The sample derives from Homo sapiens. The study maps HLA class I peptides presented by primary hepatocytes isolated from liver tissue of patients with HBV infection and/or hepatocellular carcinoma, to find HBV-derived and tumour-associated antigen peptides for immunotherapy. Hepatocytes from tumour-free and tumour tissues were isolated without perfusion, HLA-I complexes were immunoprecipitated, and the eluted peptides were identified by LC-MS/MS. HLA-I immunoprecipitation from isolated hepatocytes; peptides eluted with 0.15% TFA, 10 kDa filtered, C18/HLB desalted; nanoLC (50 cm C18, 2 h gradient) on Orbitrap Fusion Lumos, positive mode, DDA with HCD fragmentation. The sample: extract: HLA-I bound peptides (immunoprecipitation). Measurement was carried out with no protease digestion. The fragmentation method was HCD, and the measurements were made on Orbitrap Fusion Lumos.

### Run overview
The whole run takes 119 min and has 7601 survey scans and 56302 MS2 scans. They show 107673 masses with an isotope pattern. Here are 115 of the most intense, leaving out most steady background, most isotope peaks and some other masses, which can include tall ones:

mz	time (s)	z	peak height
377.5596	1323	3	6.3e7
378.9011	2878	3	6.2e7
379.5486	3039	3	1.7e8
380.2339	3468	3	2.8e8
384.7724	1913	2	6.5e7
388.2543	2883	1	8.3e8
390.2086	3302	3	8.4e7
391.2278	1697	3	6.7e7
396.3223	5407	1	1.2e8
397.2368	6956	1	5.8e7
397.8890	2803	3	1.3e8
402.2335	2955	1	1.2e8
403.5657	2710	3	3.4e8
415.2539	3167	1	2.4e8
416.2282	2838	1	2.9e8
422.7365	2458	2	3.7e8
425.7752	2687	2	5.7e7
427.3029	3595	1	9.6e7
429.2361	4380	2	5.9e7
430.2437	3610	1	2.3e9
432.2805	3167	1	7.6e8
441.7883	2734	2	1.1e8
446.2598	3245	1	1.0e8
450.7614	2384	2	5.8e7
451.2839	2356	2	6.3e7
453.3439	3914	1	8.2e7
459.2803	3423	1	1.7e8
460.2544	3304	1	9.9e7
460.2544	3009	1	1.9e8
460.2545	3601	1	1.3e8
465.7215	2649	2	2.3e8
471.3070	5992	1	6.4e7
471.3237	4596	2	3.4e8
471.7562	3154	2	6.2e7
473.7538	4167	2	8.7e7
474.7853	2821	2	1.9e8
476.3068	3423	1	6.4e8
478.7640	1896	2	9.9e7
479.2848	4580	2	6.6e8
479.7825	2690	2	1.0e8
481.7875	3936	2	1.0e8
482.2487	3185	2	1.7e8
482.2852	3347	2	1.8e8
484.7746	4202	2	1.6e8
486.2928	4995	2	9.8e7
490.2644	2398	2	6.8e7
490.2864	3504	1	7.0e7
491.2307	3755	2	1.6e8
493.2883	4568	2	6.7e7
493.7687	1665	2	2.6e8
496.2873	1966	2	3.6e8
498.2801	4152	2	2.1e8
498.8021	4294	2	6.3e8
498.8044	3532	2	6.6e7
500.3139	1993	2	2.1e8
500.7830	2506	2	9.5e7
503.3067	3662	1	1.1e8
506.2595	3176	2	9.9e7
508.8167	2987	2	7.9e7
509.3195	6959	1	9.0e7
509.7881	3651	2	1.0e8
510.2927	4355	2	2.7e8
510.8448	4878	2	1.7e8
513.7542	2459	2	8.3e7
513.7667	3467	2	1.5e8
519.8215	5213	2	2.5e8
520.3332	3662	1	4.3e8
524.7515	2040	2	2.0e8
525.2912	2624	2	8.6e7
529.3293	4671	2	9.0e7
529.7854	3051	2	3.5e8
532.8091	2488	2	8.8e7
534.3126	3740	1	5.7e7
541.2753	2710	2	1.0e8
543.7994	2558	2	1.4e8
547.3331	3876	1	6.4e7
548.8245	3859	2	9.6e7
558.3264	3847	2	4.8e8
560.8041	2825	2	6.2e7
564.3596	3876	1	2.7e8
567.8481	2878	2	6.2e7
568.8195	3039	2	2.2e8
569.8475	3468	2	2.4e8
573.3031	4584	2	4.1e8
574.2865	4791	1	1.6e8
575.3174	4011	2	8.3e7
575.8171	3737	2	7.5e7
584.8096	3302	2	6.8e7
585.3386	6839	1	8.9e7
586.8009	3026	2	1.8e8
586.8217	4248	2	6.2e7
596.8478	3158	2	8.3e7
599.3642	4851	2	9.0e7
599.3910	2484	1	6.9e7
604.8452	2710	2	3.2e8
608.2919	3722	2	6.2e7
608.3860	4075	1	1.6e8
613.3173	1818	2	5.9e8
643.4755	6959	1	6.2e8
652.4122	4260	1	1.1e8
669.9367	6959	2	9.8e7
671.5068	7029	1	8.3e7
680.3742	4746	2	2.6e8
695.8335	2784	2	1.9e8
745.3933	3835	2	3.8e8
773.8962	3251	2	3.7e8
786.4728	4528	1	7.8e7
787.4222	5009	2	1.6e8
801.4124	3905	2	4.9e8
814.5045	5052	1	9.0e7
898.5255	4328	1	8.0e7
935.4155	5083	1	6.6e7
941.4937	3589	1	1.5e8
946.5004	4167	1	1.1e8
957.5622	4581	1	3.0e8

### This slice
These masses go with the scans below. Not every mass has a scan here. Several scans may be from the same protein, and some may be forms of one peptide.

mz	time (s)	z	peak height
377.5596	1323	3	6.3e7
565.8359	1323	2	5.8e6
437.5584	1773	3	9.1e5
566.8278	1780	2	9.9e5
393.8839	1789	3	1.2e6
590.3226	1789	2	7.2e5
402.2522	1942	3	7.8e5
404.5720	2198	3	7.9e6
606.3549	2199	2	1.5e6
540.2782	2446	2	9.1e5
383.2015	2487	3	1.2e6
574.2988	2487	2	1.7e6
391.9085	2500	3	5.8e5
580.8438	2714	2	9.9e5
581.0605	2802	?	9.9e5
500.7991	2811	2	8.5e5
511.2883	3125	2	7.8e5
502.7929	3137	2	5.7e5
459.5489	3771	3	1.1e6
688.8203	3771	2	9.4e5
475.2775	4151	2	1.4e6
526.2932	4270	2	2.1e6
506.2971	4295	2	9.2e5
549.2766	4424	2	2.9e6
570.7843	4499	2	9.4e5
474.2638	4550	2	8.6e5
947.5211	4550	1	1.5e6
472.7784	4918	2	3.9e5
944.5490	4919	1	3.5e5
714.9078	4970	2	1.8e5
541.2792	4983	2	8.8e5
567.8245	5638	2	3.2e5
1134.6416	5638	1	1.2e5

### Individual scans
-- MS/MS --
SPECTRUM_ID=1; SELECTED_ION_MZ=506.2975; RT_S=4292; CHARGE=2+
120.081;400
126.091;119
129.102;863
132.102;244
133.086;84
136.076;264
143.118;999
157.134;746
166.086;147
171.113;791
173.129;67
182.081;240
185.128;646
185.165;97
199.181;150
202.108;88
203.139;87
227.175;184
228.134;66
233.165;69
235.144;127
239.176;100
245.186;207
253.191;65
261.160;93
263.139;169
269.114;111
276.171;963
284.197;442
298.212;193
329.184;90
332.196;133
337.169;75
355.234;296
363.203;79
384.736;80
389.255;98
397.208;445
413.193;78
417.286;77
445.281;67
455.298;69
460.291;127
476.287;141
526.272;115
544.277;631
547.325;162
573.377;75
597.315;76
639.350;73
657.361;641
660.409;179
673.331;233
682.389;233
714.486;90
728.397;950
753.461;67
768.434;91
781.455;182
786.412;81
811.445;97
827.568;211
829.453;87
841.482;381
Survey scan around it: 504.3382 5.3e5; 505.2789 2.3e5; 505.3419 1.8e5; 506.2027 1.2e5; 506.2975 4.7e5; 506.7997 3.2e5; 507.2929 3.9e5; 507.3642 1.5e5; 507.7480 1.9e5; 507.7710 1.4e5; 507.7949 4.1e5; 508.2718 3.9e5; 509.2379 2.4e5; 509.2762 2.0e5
What each peak is:
182.081: y1 +Y
269.114: y2 +S
397.208: y3 +K
544.277: y4 +F
657.361: y5 +I
329.184: y5 2+
728.397: y6 +A
841.482: y7 +I
171.113: b2 +AV
284.197: b3 +I
355.234: b4 +A
526.272: y4-H2O
639.350: y5-H2O
143.118: a2
233.165: internal-IF-CO
261.160: internal-IF
276.171: internal-FK
298.212: internal-IAI
363.203: internal-FKS
389.255: internal-IFK
445.281: internal-IAIF
460.291: internal-AIFK
476.287: internal-IFKS
120.081: imm F
136.076: imm Y
Match: AVIAIFKSY
Confidence in the match: near certain
Other candidates: none close
Probably mixed in: ALFQHITAL, 2+, precursor 507.29. Ions: y1 132.102, b2 185.128, y2 203.139, b3 332.196, b5 597.315, y6 682.389, b7 811.445, y7 829.453

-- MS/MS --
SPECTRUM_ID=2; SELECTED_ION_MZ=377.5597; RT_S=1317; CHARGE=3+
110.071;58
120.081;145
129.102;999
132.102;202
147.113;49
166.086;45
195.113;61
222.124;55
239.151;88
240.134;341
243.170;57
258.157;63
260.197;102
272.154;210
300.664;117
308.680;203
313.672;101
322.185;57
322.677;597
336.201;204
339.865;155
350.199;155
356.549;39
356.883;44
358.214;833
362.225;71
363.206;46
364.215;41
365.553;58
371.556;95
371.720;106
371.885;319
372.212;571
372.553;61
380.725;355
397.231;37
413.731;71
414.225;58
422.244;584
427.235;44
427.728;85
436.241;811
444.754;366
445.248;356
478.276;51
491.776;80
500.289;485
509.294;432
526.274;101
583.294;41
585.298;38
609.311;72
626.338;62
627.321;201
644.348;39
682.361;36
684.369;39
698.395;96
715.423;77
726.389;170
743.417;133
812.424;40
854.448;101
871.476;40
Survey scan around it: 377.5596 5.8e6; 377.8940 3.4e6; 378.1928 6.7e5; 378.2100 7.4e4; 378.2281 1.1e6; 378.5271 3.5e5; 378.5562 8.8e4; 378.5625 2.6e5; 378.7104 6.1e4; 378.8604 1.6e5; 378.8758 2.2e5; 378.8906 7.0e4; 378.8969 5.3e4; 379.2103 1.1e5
What each peak is:
132.102: y1 +L
260.197: y2 +K
272.154: b4 2+
644.348: b5 +T
322.677: b5 2+
743.417: b6 +V
372.212: b6 2+
871.476: b7 +Q
436.241: b7 2+
500.289: b8 2+ +K
243.170: y2-NH3
397.231: b3-NH3
526.274: b4-NH3
626.338: b5-H2O
627.321: b5-NH3
313.672: b5-H2O 2+
726.389: b6-NH3
363.206: b6-H2O 2+
854.448: b7-NH3
427.235: b7-H2O 2+
427.728: b7-NH3 2+
491.776: b8-NH3 2+
715.423: a6
371.556: precursor-H2O 3+
371.885: precursor-NH3 3+
258.157: internal-RT
Match: RRTETVQKL
Confidence in the match: near certain
Other candidates: none close

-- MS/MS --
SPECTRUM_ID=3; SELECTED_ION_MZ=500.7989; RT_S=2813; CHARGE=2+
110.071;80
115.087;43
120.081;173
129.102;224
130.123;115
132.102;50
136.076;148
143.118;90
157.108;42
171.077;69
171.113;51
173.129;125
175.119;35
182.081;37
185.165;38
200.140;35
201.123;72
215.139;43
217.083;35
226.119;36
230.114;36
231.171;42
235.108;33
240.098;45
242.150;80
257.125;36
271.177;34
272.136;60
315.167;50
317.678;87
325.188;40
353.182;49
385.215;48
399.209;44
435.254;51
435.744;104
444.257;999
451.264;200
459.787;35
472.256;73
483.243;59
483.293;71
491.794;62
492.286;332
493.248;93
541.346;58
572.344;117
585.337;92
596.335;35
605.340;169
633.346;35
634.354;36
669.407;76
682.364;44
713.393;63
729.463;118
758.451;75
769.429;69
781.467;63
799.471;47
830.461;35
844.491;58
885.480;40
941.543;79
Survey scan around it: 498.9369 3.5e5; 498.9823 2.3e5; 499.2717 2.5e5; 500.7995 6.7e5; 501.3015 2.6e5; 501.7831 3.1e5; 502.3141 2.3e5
What each peak is:
132.102: y1 +L
729.463: y7
844.491: y8 +D
272.136: b2 +RD
385.215: b3 +L
435.254: b8 2+
201.123: y2-H2O
491.794: precursor-H2O 2+
492.286: precursor-NH3 2+
Match: RDLIARGSL
Confidence in the match: toss-up
Other candidates: none close

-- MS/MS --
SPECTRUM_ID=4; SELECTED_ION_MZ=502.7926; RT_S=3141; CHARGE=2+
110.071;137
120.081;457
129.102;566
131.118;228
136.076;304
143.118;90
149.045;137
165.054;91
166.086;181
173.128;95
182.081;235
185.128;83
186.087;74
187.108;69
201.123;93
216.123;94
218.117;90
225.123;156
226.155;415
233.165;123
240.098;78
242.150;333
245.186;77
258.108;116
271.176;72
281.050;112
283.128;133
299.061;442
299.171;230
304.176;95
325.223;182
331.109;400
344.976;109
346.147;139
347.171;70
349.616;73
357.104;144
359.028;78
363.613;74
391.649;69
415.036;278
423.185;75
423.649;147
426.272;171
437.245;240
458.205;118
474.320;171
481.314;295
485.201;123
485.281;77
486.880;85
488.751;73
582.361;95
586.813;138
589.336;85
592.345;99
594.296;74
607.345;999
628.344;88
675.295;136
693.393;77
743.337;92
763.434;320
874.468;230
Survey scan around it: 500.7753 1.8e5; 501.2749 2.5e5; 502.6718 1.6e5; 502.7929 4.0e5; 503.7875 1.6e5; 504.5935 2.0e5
What each peak is:
182.081: y1 +Y
283.128: y2 +T
607.345: y5 +PKV
304.176: y5 2+
763.434: y7 +GV
242.150: b2 +IQ
299.171: b3 +G
589.336: y5-H2O
874.468: y8-NH3
437.245: y8-H2O 2+
225.123: b2-NH3
271.176: a3
325.223: internal-VPK
426.272: internal-PKVT
136.076: imm Y
Match: IQGVPKVTY
Confidence in the match: near certain
Other candidates: none close

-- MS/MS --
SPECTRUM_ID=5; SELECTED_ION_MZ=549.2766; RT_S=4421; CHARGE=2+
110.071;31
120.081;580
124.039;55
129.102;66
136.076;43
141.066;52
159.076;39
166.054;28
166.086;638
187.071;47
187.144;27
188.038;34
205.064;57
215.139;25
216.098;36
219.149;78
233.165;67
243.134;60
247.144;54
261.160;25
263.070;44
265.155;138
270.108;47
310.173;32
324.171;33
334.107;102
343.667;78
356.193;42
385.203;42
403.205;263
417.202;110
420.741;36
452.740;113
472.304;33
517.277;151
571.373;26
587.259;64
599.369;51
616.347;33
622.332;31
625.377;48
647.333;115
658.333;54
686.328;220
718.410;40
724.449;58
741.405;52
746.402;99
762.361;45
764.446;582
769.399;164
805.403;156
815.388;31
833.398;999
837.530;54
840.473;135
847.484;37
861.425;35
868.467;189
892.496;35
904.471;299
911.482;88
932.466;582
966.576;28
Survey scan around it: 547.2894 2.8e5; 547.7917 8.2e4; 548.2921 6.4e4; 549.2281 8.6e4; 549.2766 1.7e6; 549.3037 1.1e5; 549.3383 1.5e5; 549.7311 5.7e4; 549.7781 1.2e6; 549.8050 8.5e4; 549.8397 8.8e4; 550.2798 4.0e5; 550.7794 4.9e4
What each peak is:
166.086: y1 +F
265.155: y2 +V
764.446: y6
911.482: y7 +M[Oxidation]
187.071: b2 +AD
334.107: b3 +M[Oxidation]
587.259: b5 +PR
686.328: b6 +V
343.667: b6 2+
833.398: b7 +F
417.202: b7 2+
932.466: b8 +V
247.144: y2-H2O
847.484: y7-CH4SO
270.108: b3-CH4SO
622.332: b6-CH4SO
769.399: b7-CH4SO
815.388: b7-H2O
868.467: b8-CH4SO
159.076: a2
658.333: a6
805.403: a7
904.471: a8
517.277: precursor-CH4SO 2+
263.070: internal-DM[Oxidation]
599.369: internal-PRVFV
120.081: imm F
Match: ADM[Oxidation]PRVFVF
Confidence in the match: near certain
Other candidates: none close
Probably mixed in: RLINQVLEL, 2+, precursor 549.34. Ions: b5 625.377, b6 724.449, b7 837.530, b8 966.576

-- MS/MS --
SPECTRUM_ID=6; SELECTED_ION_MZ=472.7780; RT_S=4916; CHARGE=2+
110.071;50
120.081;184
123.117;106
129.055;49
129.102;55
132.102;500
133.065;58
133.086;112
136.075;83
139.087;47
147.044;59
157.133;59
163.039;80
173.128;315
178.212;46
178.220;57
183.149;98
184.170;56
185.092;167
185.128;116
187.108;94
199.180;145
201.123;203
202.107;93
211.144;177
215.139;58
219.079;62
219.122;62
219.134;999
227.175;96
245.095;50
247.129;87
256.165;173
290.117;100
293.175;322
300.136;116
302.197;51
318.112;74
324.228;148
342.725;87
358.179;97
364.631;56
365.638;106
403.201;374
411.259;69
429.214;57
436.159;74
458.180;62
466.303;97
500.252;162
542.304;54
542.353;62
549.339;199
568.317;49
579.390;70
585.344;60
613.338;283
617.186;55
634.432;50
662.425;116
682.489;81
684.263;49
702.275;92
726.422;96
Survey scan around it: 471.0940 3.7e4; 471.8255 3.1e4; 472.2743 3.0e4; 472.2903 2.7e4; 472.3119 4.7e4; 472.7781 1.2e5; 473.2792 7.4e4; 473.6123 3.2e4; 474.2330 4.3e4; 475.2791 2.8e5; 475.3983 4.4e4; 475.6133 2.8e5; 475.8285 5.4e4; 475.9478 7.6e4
What each peak is:
132.102: y1 +L
219.134: y2 +S
542.353: y5 +PLI
185.128: b2 +IA
256.165: b3 +A
403.201: b4 +M[Oxidation]
500.252: b5 +P
613.338: b6 +L
726.422: b7 +I
201.123: y2-H2O
549.339: b6-CH4SO
662.425: b7-CH4SO
157.133: a2
585.344: a6
290.117: internal-AAM[Oxidation]
324.228: internal-PLI
358.179: internal-M[Oxidation]PL
411.259: internal-PLIS
429.214: internal-AM[Oxidation]PL
Match: IAAM[Oxidation]PLISL
Confidence in the match: very likely
Other candidates: LAAPM[Oxidation]ILSL (long shot)
More than one peptide fits the precursor and some of the fragments.

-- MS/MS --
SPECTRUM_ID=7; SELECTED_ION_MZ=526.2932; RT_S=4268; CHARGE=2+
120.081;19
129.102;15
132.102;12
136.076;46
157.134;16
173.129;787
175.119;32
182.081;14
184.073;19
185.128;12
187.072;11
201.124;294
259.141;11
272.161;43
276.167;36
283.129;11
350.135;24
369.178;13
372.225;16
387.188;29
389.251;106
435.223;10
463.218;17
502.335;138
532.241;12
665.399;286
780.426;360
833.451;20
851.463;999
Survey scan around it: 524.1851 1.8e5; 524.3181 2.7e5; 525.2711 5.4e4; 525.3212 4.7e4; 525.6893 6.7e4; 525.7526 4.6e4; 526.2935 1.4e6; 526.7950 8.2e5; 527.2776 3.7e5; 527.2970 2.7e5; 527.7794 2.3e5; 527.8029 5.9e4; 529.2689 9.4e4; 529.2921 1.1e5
What each peak is:
175.119: y1 +R
276.167: y2 +T
389.251: y3 +L
502.335: y4 +I
665.399: y5 +Y
780.426: y6 +D
851.463: y7 +A
201.124: b2 +SL
272.161: b3 +A
387.188: b4 +D
259.141: y2-NH3
372.225: y3-NH3
833.451: y7-H2O
369.178: b4-H2O
532.241: b5-H2O
173.129: a2
157.134: internal-LA-CO
185.128: internal-LA
187.072: internal-AD
350.135: internal-ADY
463.218: internal-LADY
136.076: imm Y
Match: SLADYILTR
Confidence in the match: near certain
Other candidates: none close

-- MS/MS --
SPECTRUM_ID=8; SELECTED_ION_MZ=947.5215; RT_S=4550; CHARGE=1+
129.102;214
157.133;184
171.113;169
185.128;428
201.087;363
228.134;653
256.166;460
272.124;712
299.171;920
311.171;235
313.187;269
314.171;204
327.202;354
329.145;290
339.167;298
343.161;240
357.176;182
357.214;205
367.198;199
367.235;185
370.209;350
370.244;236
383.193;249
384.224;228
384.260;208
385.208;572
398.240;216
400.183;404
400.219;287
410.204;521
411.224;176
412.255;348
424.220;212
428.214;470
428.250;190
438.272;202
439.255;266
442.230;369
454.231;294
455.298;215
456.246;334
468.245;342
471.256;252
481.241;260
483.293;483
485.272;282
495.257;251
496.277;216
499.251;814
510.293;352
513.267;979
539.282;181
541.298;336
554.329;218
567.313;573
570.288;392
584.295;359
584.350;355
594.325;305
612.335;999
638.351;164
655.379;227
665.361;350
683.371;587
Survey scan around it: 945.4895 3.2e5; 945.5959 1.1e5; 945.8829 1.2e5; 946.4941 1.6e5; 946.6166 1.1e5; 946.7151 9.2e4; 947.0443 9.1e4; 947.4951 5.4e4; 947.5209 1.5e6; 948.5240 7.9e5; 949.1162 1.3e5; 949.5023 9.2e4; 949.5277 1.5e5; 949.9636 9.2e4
What each peak is:
185.128: b2 +AL
256.166: b3 +A
385.208: b4 +E
456.246: b5 +A
513.267: b6 +G
612.335: b7 +V
683.371: b8 +A
495.257: b6-H2O
594.325: b7-H2O
665.361: b8-H2O
157.133: a2
357.214: a4
428.250: a5
485.272: a6
655.379: a8
228.134: internal-AGV
272.124: internal-AEA
299.171: internal-AGVA
314.171: internal-LAE
327.202: internal-GVAV
329.145: internal-AEAG
357.176: internal-EAGV
Match: ALAEAGVAVF
Confidence in the match: near certain
Other candidates: none close

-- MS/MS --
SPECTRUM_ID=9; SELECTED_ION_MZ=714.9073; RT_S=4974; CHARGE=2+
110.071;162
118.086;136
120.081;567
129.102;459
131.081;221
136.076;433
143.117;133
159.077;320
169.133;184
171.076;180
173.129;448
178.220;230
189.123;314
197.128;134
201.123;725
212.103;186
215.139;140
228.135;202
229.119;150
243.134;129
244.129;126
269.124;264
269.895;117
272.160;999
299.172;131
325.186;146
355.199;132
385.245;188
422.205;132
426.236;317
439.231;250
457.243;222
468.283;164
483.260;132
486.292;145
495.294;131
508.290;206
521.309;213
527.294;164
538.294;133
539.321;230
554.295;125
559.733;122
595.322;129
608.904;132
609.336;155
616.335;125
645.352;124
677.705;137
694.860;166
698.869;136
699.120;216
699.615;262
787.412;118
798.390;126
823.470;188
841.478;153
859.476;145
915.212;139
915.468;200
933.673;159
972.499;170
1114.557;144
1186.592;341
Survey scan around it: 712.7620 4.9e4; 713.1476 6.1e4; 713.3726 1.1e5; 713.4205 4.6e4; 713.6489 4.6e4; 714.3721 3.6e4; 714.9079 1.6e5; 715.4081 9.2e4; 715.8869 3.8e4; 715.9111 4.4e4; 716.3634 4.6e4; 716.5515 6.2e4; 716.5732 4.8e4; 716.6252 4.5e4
What each peak is:
118.086: y1 +V
189.123: y2 +A
645.352: y8
201.123: b2 +SL
272.160: b3 +A
385.245: b4 +L
486.292: b5 +T
841.478: b10
457.243: y6-H2O
468.283: b5-H2O
539.321: b6-H2O
823.470: b10-H2O
173.129: a2
228.135: internal-AGV
244.129: internal-TAA
299.172: internal-AAGV
Match: SLALTAAGVGLGAASAV
Confidence in the match: near certain
Other candidates: none close

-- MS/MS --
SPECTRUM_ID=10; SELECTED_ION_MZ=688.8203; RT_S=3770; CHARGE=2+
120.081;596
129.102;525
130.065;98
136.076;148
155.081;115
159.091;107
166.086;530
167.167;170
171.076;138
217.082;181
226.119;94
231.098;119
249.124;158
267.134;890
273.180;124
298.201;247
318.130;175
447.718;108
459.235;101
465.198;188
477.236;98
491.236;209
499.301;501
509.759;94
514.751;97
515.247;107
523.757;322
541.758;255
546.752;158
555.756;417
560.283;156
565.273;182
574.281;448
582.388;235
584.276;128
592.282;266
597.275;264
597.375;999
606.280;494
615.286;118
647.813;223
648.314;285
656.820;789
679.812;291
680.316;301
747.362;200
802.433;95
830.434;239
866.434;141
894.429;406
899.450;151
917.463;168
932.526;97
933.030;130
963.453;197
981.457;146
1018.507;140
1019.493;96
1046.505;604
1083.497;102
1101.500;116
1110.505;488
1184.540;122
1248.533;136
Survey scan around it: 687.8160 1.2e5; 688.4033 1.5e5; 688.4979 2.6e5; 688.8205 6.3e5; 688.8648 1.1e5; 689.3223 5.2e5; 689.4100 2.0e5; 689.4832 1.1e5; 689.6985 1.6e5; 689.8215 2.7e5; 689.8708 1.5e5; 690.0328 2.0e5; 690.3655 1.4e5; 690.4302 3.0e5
What each peak is:
166.086: y1 +F
267.134: y2 +T
1101.500: y8
1248.533: y9 +M[Oxidation]
747.362: b5
894.429: b6 +F
447.718: b6 2+
981.457: b7 +S
491.236: b7 2+
1110.505: b8 +E
555.756: b8 2+
606.280: b9 2+ +T
249.124: y2-H2O
465.198: y4-H2O
1083.497: y8-H2O
1184.540: y9-CH4SO
830.434: b6-CH4SO
917.463: b7-CH4SO
963.453: b7-H2O
1046.505: b8-CH4SO
546.752: b8-H2O 2+
597.275: b9-H2O 2+
866.434: a6
656.820: precursor-CH4SO 2+
679.812: precursor-H2O 2+
217.082: internal-SE
231.098: internal-ET
318.130: internal-SET
120.081: imm F
159.091: imm W
680.316: precursor-H2O 2+ M+1
Match: KM[Oxidation]REWFSETF
Confidence in the match: near certain
Other candidates: none close

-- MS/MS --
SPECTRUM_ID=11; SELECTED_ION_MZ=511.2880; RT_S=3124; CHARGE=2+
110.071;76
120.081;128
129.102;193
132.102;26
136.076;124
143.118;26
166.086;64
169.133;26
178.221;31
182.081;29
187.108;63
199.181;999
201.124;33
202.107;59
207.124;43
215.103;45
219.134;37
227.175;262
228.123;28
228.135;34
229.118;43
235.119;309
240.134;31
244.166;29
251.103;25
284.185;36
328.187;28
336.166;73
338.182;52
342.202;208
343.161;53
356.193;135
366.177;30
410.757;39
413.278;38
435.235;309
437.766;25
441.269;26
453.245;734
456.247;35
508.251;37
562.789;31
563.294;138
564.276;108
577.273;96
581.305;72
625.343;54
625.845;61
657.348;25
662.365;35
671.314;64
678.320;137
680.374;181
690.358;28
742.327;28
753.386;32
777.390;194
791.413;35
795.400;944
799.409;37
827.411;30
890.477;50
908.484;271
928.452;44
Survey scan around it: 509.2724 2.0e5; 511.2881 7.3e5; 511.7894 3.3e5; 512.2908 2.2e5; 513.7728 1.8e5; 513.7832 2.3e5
What each peak is:
219.134: y2 +TV
356.193: y3 +H
453.245: y4 +P
581.305: y5 +Q
680.374: y6 +V
795.400: y7 +D
908.484: y8 +L
227.175: b2 +LL
342.202: b3 +D
441.269: b4 +V
201.124: y2-H2O
338.182: y3-H2O
435.235: y4-H2O
563.294: y5-H2O
564.276: y5-NH3
662.365: y6-H2O
777.390: y7-H2O
890.477: y8-H2O
199.181: a2
413.278: a4
187.108: internal-DV-CO
207.124: internal-PH-CO
215.103: internal-DV
228.135: internal-VQ
229.118: internal-LD
235.119: internal-PH
328.187: internal-LDV
336.166: internal-PHT
343.161: internal-DVQ
456.247: internal-LDVQ
110.071: imm H
Match: LLDVQPHTV
Confidence in the match: very likely
Other candidates: none close

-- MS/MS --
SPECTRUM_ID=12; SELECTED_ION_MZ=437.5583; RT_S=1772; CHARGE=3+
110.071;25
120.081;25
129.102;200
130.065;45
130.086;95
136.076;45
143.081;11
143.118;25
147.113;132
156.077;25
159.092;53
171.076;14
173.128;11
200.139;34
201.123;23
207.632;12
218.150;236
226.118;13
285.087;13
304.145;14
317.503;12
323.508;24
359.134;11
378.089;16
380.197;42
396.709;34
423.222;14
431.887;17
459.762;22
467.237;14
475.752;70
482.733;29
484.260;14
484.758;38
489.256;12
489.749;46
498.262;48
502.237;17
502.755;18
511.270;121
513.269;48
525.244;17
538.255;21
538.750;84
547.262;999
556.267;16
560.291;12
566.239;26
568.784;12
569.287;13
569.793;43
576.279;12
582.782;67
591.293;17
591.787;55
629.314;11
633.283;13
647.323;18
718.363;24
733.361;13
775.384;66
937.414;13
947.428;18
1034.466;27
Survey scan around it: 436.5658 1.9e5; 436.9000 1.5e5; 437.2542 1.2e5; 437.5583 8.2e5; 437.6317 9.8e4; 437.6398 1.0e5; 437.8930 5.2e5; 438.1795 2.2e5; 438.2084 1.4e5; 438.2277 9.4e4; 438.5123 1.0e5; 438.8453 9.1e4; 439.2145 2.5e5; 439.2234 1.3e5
What each peak is:
147.113: y1 +K
218.150: y2 +A
576.279: y5 +GWD
207.632: b3 2+ +RTR
396.709: b7 2+
489.749: b8 2+ +W
547.262: b9 2+ +D
582.782: b10 2+ +A
129.102: y1-H2O
130.086: y1-NH3
200.139: y2-H2O
201.123: y2-NH3
568.784: y10-H2O 2+
560.291: b4-NH3
718.363: b6-NH3
775.384: b7-NH3
538.255: b9-H2O 2+
538.750: b9-NH3 2+
431.887: precursor-NH3 3+
359.134: internal-GWD
136.076: imm Y
159.092: imm W
569.287: y10-H2O 2+ M+1
Match: RTRYSAGWDAK
Confidence in the match: near certain
Other candidates: none close

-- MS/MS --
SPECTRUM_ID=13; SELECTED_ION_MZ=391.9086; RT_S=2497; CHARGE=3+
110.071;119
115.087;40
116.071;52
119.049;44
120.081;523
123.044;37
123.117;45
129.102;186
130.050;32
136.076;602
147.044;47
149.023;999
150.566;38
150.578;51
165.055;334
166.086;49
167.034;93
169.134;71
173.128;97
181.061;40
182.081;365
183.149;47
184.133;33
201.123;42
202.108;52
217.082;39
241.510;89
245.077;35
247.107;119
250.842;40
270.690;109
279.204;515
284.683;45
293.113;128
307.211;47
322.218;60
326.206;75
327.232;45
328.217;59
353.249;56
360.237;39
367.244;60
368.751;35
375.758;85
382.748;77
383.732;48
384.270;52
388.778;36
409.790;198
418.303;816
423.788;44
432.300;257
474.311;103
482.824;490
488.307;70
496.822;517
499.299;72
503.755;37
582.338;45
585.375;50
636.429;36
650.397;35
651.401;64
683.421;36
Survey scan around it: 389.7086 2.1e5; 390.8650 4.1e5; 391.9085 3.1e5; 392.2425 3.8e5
What each peak is:
182.081: y1 +Y
384.270: b3 +RVK
270.690: b4 2+ +R
327.232: b5 2+ +L
375.758: b6 2+ +P
432.300: b7 2+ +L
496.822: b8 2+ +E
293.113: y2-H2O
120.081: b2-NH3 2+
367.244: b3-NH3
636.429: b5-NH3
423.788: b7-NH3 2+
488.307: b8-NH3 2+
136.076: imm Y
Match: RVKRLPLEY
Confidence in the match: near certain
Other candidates: none close

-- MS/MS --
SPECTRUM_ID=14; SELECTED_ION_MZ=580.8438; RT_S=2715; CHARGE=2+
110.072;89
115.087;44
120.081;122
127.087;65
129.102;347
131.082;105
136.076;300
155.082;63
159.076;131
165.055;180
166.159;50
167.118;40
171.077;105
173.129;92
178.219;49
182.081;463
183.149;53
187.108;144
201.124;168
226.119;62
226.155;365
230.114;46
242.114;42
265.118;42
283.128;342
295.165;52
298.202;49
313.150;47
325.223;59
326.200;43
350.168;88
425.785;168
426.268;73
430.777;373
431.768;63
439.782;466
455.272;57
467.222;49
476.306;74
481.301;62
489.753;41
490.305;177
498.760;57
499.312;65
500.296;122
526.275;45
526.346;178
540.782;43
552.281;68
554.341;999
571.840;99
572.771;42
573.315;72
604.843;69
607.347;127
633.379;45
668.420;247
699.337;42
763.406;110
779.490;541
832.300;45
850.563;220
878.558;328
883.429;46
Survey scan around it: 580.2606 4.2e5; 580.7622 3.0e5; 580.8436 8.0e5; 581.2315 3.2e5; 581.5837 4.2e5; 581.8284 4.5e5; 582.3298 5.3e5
Relative to scan 4, this peptide measures about 156.10 Da heavier. Shared peaks include scan 4's y1, y2 and y5. Shifted by that mass: scan 4's b3 to 455.272 (b4 here).
What each peak is:
182.081: y1 +Y
283.128: y2 +T
607.347: y5 +PKV
455.272: b4
554.341: b5 +V
326.200: b6 2+ +P
779.490: b7 +K
878.558: b8 +V
439.782: b8 2+
490.305: b9 2+ +T
265.118: y2-H2O
633.379: b6-H2O
430.777: b8-H2O 2+
481.301: b9-H2O 2+
526.346: a5
850.563: a8
571.840: precursor-H2O 2+
173.129: internal-VT-CO
201.124: internal-VT
226.155: internal-PK
325.223: internal-VPK
426.268: internal-PKVT
136.076: imm Y
Match: RIQGVPKVTY
Confidence in the match: near certain
Other candidates: none close

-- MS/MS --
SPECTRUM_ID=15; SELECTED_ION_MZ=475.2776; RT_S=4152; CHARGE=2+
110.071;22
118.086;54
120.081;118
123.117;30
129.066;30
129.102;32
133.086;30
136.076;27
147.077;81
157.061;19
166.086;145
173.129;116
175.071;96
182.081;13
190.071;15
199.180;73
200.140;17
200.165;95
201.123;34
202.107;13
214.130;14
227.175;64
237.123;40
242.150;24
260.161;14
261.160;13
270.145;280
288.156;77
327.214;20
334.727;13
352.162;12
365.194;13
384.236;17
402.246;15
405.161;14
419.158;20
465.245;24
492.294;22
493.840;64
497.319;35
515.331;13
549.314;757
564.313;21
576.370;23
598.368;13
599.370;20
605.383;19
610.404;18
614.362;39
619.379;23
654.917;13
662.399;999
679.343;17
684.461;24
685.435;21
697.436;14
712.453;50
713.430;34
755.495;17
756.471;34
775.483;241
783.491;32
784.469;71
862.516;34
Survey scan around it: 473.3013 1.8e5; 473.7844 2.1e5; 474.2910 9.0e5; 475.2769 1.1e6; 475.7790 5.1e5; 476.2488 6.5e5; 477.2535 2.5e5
What each peak is:
166.086: y1 +F
237.123: y2 +A
492.294: y4 +RV
549.314: y5 +G
662.399: y6 +L
775.483: y7 +I
862.516: y8 +S
175.071: b2 +SS
288.156: b3 +I
614.362: b6 +LGR
713.430: b7 +V
784.469: b8 +A
157.061: b2-H2O
270.145: b3-H2O
147.077: a2
260.161: a3
685.435: a7
756.471: a8
173.129: internal-SI-CO
199.180: internal-IL-CO
201.123: internal-SI
214.130: internal-GR
227.175: internal-IL
327.214: internal-LGR
384.236: internal-GRVA
120.081: imm F
Match: SSILGRVAF
Confidence in the match: near certain
Other candidates: none close

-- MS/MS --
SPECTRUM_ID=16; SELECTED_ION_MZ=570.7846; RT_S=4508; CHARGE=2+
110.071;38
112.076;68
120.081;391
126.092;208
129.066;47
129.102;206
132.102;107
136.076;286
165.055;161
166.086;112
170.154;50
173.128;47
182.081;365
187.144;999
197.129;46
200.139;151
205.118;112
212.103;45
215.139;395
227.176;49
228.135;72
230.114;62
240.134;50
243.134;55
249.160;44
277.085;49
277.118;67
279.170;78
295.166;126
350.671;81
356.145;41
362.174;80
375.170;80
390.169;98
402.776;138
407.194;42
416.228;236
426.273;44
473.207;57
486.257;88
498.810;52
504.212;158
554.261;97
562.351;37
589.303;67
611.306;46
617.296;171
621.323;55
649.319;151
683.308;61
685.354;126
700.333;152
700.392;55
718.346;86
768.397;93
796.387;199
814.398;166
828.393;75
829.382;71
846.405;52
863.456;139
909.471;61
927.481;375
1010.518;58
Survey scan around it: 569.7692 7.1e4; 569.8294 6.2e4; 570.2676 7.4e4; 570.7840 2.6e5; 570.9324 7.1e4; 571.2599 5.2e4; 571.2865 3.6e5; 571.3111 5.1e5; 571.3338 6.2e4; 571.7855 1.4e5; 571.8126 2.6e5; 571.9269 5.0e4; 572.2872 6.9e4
What each peak is:
182.081: y1 +Y
295.166: y2 +I
228.135: b2 +NL
375.170: b3 +M[Oxidation]
504.212: b4 +E
617.296: b5 +L
718.346: b6 +T
846.405: b7 +Q
700.333: b6-H2O
828.393: b7-H2O
829.382: b7-NH3
200.139: a2
589.303: a5
390.169: internal-LM[Oxidation]E
136.076: imm Y
Match: NLM[Oxidation]ELTQIY
Confidence in the match: near certain
Other candidates: none close
Probably mixed in: TLLEKDYFL, 2+, precursor 571.31. Ions: y1 132.102, b2 215.139, y2 279.170, y5 685.354, b6 700.392, y6 814.398, b7 863.456, y7 927.481, b8 1010.518

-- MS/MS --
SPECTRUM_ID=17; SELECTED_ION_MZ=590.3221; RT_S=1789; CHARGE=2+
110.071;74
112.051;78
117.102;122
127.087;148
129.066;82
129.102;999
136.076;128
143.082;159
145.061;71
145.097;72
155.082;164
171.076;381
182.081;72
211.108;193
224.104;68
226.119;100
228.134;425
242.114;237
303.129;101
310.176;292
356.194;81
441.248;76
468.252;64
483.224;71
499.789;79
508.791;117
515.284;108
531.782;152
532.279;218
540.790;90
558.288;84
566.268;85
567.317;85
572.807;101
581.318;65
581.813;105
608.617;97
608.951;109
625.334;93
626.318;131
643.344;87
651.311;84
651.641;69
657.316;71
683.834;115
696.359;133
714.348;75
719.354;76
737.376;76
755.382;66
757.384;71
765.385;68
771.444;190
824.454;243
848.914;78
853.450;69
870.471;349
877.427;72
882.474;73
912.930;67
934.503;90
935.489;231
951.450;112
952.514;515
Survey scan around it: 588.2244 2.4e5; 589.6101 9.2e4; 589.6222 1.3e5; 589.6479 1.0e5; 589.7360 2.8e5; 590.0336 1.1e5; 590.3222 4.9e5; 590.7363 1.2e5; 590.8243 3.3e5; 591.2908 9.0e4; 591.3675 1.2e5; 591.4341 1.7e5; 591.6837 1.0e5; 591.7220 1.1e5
What each peak is:
182.081: y1 +Y
310.176: y2 +K
567.317: y5 +SGL
696.359: y6 +E
824.454: y7 +K
952.514: y8 +Q
540.790: y9 2+ +Q
228.134: b2 +VQ
356.194: b3 +Q
757.384: b7
870.471: b8 +L
499.789: b9 2+ +K
934.503: y8-H2O
935.489: y8-NH3
468.252: y8-NH3 2+
531.782: y9-H2O 2+
532.279: y9-NH3 2+
211.108: b2-NH3
853.450: b8-NH3
581.318: precursor-H2O 2+
581.813: precursor-NH3 2+
145.061: internal-SG
136.076: imm Y
Match: VQQKESGLKY
Confidence in the match: near certain
Other candidates: none close

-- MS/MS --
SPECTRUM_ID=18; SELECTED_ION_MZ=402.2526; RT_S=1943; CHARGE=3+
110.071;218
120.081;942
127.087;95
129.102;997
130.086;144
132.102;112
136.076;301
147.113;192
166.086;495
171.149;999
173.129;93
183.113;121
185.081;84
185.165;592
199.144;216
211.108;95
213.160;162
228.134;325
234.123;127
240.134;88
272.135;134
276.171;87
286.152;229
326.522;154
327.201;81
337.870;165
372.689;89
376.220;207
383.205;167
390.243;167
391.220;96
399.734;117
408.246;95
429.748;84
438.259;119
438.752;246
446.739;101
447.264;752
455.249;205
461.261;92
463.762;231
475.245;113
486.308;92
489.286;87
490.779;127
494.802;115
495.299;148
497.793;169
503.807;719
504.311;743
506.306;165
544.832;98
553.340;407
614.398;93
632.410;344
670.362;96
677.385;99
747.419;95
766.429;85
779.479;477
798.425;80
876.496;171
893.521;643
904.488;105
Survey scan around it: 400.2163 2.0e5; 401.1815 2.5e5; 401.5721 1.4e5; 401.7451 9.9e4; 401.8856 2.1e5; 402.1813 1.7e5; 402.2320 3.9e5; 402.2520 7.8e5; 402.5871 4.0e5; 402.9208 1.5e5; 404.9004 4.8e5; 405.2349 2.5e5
What each peak is:
147.113: y1 +K
376.220: y3 +TQ
504.311: y4 +K
632.410: y5 +K
779.479: y6 +F
390.243: y6 2+
893.521: y7 +N
447.264: y7 2+
503.807: y8 2+ +I
553.340: y9 2+ +V
199.144: b2 +VV
129.102: y1-H2O
130.086: y1-NH3
486.308: y4-H2O
614.398: y5-H2O
876.496: y7-NH3
438.259: y7-H2O 2+
438.752: y7-NH3 2+
494.802: y8-H2O 2+
544.832: y9-NH3 2+
171.149: a2
185.165: internal-VI-CO
213.160: internal-VI
228.134: internal-IN
276.171: internal-FK
327.201: internal-VIN
120.081: imm F
Match: VVINFKKTQK
Confidence in the match: near certain
Other candidates: none close

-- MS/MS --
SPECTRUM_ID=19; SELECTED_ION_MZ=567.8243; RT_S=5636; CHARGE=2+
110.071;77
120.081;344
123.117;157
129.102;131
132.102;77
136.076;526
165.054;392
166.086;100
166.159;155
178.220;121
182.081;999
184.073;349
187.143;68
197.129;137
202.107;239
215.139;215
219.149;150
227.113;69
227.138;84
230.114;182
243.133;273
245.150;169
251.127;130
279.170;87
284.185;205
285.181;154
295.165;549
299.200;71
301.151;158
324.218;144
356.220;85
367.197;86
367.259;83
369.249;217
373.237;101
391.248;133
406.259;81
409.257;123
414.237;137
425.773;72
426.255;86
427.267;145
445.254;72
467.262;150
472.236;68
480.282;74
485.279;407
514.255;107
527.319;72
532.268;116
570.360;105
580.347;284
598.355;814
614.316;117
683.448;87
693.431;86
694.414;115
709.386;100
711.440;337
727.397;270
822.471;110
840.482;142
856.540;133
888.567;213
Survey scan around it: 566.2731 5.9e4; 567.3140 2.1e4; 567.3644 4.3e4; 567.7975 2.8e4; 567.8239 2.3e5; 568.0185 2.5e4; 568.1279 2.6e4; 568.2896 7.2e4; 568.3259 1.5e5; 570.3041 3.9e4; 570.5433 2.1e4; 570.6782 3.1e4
What each peak is:
182.081: y1 +Y
295.165: y2 +L
230.114: b2 +TQ
301.151: b3 +A
414.237: b4 +L
598.355: b6 +AL
711.440: b7 +I
840.482: b8 +E
467.262: b5-H2O
580.347: b6-H2O
693.431: b7-H2O
694.414: b7-NH3
822.471: b8-H2O
570.360: a6
683.448: a7
215.139: internal-IE-CO
243.133: internal-IE
356.220: internal-LIE
369.249: internal-ALAL
136.076: imm Y
Match: TQALALIELY
Confidence in the match: near certain
Other candidates: none close

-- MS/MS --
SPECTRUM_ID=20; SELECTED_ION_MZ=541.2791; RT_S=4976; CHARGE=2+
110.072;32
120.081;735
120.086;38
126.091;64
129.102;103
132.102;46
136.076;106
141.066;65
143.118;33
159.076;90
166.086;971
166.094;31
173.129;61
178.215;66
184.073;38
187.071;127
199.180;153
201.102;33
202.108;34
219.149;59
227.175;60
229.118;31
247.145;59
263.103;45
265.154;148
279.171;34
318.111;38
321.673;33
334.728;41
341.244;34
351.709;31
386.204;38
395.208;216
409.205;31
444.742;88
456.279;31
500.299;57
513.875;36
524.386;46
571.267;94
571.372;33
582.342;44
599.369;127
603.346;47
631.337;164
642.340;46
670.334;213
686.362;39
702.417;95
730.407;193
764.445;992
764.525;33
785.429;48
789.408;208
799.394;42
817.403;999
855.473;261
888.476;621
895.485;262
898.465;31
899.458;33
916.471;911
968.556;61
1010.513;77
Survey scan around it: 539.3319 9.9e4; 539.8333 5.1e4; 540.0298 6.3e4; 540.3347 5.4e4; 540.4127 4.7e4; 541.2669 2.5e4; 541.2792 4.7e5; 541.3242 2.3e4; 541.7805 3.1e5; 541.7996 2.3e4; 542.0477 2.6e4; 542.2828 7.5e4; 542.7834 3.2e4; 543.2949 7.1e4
Relative to scan 5, this peptide measures about 16.00 Da lighter. Recurring here: scan 5's b2, y1, y2 and y6. Moved by the same mass, divided by the ion's charge: that scan's b3 to 318.111, b5 to 571.267, b6 to 670.334, b7 to 817.403, b7 2+ to 409.205.
What each peak is:
166.086: y1 +F
265.154: y2 +V
764.445: y6
895.485: y7 +M
1010.513: y8 +D
187.071: b2 +AD
318.111: b3 +M
571.267: b5 +PR
670.334: b6 +V
817.403: b7 +F
409.205: b7 2+
916.471: b8 +V
247.145: y2-H2O
799.394: b7-H2O
898.465: b8-H2O
159.076: a2
642.340: a6
789.408: a7
888.476: a8
500.299: internal-PRVF
599.369: internal-PRVFV
120.081: imm F
Match: ADMPRVFVF
Confidence in the match: near certain
Other candidates: none close

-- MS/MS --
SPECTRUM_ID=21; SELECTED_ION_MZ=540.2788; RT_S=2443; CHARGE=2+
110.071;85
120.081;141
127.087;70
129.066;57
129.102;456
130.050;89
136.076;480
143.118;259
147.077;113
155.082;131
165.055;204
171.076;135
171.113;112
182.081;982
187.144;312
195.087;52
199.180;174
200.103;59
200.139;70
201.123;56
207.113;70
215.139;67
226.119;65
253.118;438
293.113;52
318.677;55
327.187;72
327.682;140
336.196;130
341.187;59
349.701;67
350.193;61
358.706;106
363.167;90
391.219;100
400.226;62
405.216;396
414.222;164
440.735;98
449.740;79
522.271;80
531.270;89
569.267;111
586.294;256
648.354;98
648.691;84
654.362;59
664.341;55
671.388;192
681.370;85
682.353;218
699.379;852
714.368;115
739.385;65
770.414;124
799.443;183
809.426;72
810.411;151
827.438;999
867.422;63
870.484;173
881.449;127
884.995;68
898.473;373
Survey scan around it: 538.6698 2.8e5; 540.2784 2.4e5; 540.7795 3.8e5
What each peak is:
182.081: y1 +Y
253.118: y2 +A
586.294: b5
699.379: b6 +I
350.193: b6 2+
827.438: b7 +Q
414.222: b7 2+
898.473: b8 +A
449.740: b8 2+
363.167: y3-H2O
569.267: b5-NH3
681.370: b6-H2O
682.353: b6-NH3
341.187: b6-H2O 2+
809.426: b7-H2O
810.411: b7-NH3
405.216: b7-H2O 2+
881.449: b8-NH3
440.735: b8-H2O 2+
200.139: a2
671.388: a6
799.443: a7
870.484: a8
531.270: precursor-H2O 2+
200.103: internal-QA
201.123: internal-SI
136.076: imm Y
Match: QVRDSIQAY
Confidence in the match: near certain
Other candidates: none close

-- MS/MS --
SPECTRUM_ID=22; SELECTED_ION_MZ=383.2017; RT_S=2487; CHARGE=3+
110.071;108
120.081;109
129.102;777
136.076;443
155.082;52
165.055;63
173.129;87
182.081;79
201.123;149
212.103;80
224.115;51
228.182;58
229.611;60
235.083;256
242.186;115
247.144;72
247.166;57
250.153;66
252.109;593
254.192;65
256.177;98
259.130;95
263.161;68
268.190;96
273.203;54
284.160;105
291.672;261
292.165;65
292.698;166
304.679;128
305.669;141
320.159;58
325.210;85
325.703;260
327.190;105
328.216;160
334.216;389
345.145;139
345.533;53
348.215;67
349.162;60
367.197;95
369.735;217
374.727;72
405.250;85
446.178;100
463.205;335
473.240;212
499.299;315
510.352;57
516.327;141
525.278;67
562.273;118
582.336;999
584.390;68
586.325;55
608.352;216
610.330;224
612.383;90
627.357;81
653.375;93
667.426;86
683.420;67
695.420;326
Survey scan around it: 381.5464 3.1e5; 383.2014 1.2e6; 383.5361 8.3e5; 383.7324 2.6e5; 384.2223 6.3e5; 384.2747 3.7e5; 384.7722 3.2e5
What each peak is:
182.081: y1 +Y
345.145: y2 +Y
473.240: y3 +K
586.325: y4 +I
252.109: b2 +NH
349.162: b3 +P
463.205: b4 +N
562.273: b5 +V
235.083: b2-NH3
446.178: b4-NH3
224.115: a2
405.250: internal-IKY
110.071: imm H
136.076: imm Y
Match: NHPNVIKYY
Confidence in the match: near certain
Other candidates: none close

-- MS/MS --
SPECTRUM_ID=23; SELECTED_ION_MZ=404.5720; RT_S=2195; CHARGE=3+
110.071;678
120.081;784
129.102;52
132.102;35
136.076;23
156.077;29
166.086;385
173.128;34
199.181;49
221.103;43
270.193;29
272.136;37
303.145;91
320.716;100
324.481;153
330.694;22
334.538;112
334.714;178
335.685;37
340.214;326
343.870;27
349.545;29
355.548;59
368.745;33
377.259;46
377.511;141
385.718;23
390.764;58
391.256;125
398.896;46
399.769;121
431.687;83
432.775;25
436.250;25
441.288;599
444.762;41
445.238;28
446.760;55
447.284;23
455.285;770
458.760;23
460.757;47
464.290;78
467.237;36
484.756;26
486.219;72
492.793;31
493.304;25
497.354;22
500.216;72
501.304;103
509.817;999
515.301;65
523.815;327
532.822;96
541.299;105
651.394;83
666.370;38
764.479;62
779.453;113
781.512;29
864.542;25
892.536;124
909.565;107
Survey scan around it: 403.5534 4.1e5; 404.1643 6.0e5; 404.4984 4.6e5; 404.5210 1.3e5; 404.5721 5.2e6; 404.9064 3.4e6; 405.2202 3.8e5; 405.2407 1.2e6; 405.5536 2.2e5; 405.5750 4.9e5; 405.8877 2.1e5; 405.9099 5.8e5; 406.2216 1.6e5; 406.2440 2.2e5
What each peak is:
166.086: y1 +F
303.145: y2 +H
270.193: b4 2+
334.714: b5 2+ +E
781.512: b6 +I
391.256: b6 2+
909.565: b7 +Q
455.285: b7 2+
523.815: b8 2+ +H
484.756: y7-NH3 2+
541.299: y8-NH3 2+
651.394: b5-NH3
764.479: b6-NH3
892.536: b7-NH3
515.301: b8-NH3 2+
199.181: a2
398.896: precursor-NH3 3+
110.071: imm H
120.081: imm F
Match: ILRREIQHF
Confidence in the match: near certain
Other candidates: none close

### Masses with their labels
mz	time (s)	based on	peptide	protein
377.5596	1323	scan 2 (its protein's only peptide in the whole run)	RRTETVQKL	CLIC1 (rests on one peptide)
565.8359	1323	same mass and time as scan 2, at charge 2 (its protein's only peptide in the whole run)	RRTETVQKL	CLIC1 (rests on one peptide)
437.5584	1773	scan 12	RTRYSAGWDAK	HSD17B6 (or a close relative)
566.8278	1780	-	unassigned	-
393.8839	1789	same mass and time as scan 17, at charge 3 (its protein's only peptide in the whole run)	VQQKESGLKY	ZZEF1 (rests on one peptide)
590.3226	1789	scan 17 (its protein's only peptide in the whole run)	VQQKESGLKY	ZZEF1 (rests on one peptide)
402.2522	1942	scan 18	VVINFKKTQK	COBLL1
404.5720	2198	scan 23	ILRREIQHF	HSD17B6
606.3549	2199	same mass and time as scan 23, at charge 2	ILRREIQHF	HSD17B6
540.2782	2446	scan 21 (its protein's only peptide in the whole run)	QVRDSIQAY	XPNPEP2 (rests on one peptide)
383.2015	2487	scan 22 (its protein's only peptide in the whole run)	NHPNVIKYY	NEK7 (rests on one peptide)
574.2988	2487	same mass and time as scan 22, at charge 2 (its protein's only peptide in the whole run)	NHPNVIKYY	NEK7 (rests on one peptide)
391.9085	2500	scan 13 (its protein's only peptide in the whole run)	RVKRLPLEY	C8B (rests on one peptide)
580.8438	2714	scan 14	RIQGVPKVTY	METTL16
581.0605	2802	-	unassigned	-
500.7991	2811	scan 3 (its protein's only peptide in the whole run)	RDLIARGSL (uncertain)	PALD1, if the peptide is right (rests on one peptide)
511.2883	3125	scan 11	LLDVQPHTV	-
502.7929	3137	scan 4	IQGVPKVTY	METTL16
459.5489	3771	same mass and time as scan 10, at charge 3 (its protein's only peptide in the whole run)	KM[Oxidation]REWFSETF	APOC1 (rests on one peptide)
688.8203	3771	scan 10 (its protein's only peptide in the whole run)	KM[Oxidation]REWFSETF	APOC1 (rests on one peptide)
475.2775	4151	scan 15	SSILGRVAF	HSD17B6
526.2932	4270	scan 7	SLADYILTR	HSD17B6
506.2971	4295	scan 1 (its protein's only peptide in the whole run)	AVIAIFKSY	PIGU (rests on one peptide)
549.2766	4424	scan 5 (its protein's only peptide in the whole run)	ADM[Oxidation]PRVFVF	VANGL1 (rests on one peptide)
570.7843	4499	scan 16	NLM[Oxidation]ELTQIY	APOL3
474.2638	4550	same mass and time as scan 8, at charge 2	ALAEAGVAVF	AHCYL1
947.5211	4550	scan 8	ALAEAGVAVF	AHCYL1
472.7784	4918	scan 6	IAAM[Oxidation]PLISL	ABCD3
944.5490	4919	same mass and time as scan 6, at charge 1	IAAM[Oxidation]PLISL	ABCD3
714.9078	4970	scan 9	SLALTAAGVGLGAASAV	APOL3
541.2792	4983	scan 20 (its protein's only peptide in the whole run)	ADMPRVFVF	VANGL1 (rests on one peptide)
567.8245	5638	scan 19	TQALALIELY	AHCYL1 (or a close relative)
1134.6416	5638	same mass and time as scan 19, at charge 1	TQALALIELY	AHCYL1 (or a close relative)

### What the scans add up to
- Scans 4 and 14: 2 peptides of RNA N(6)-adenosine-methyltransferase METTL16 (METTL16, Q86W50). These scans cover residues 263-272 of its 562 residues.
- Scans 7, 12, 15 and 23: 4 peptides of 17-beta-hydroxysteroid dehydrogenase type 6 (HSD17B6, O14756). These scans cover residues 163-171, 189-197, 278-288 and 300-308 of its 317 residues. 1 of the peptides could also come from a close relative.
- Scans 8 and 19: 2 peptides of S-adenosylhomocysteine hydrolase-like protein 1 (AHCYL1, O43865). These scans cover residues 189-198 and 461-470 of its 530 residues. 1 of the peptides could also come from a close relative.
- Scans 9 and 16: 2 peptides of Apolipoprotein L3 (APOL3, O95236). These scans cover residues 216-232 and 385-393 of its 402 residues.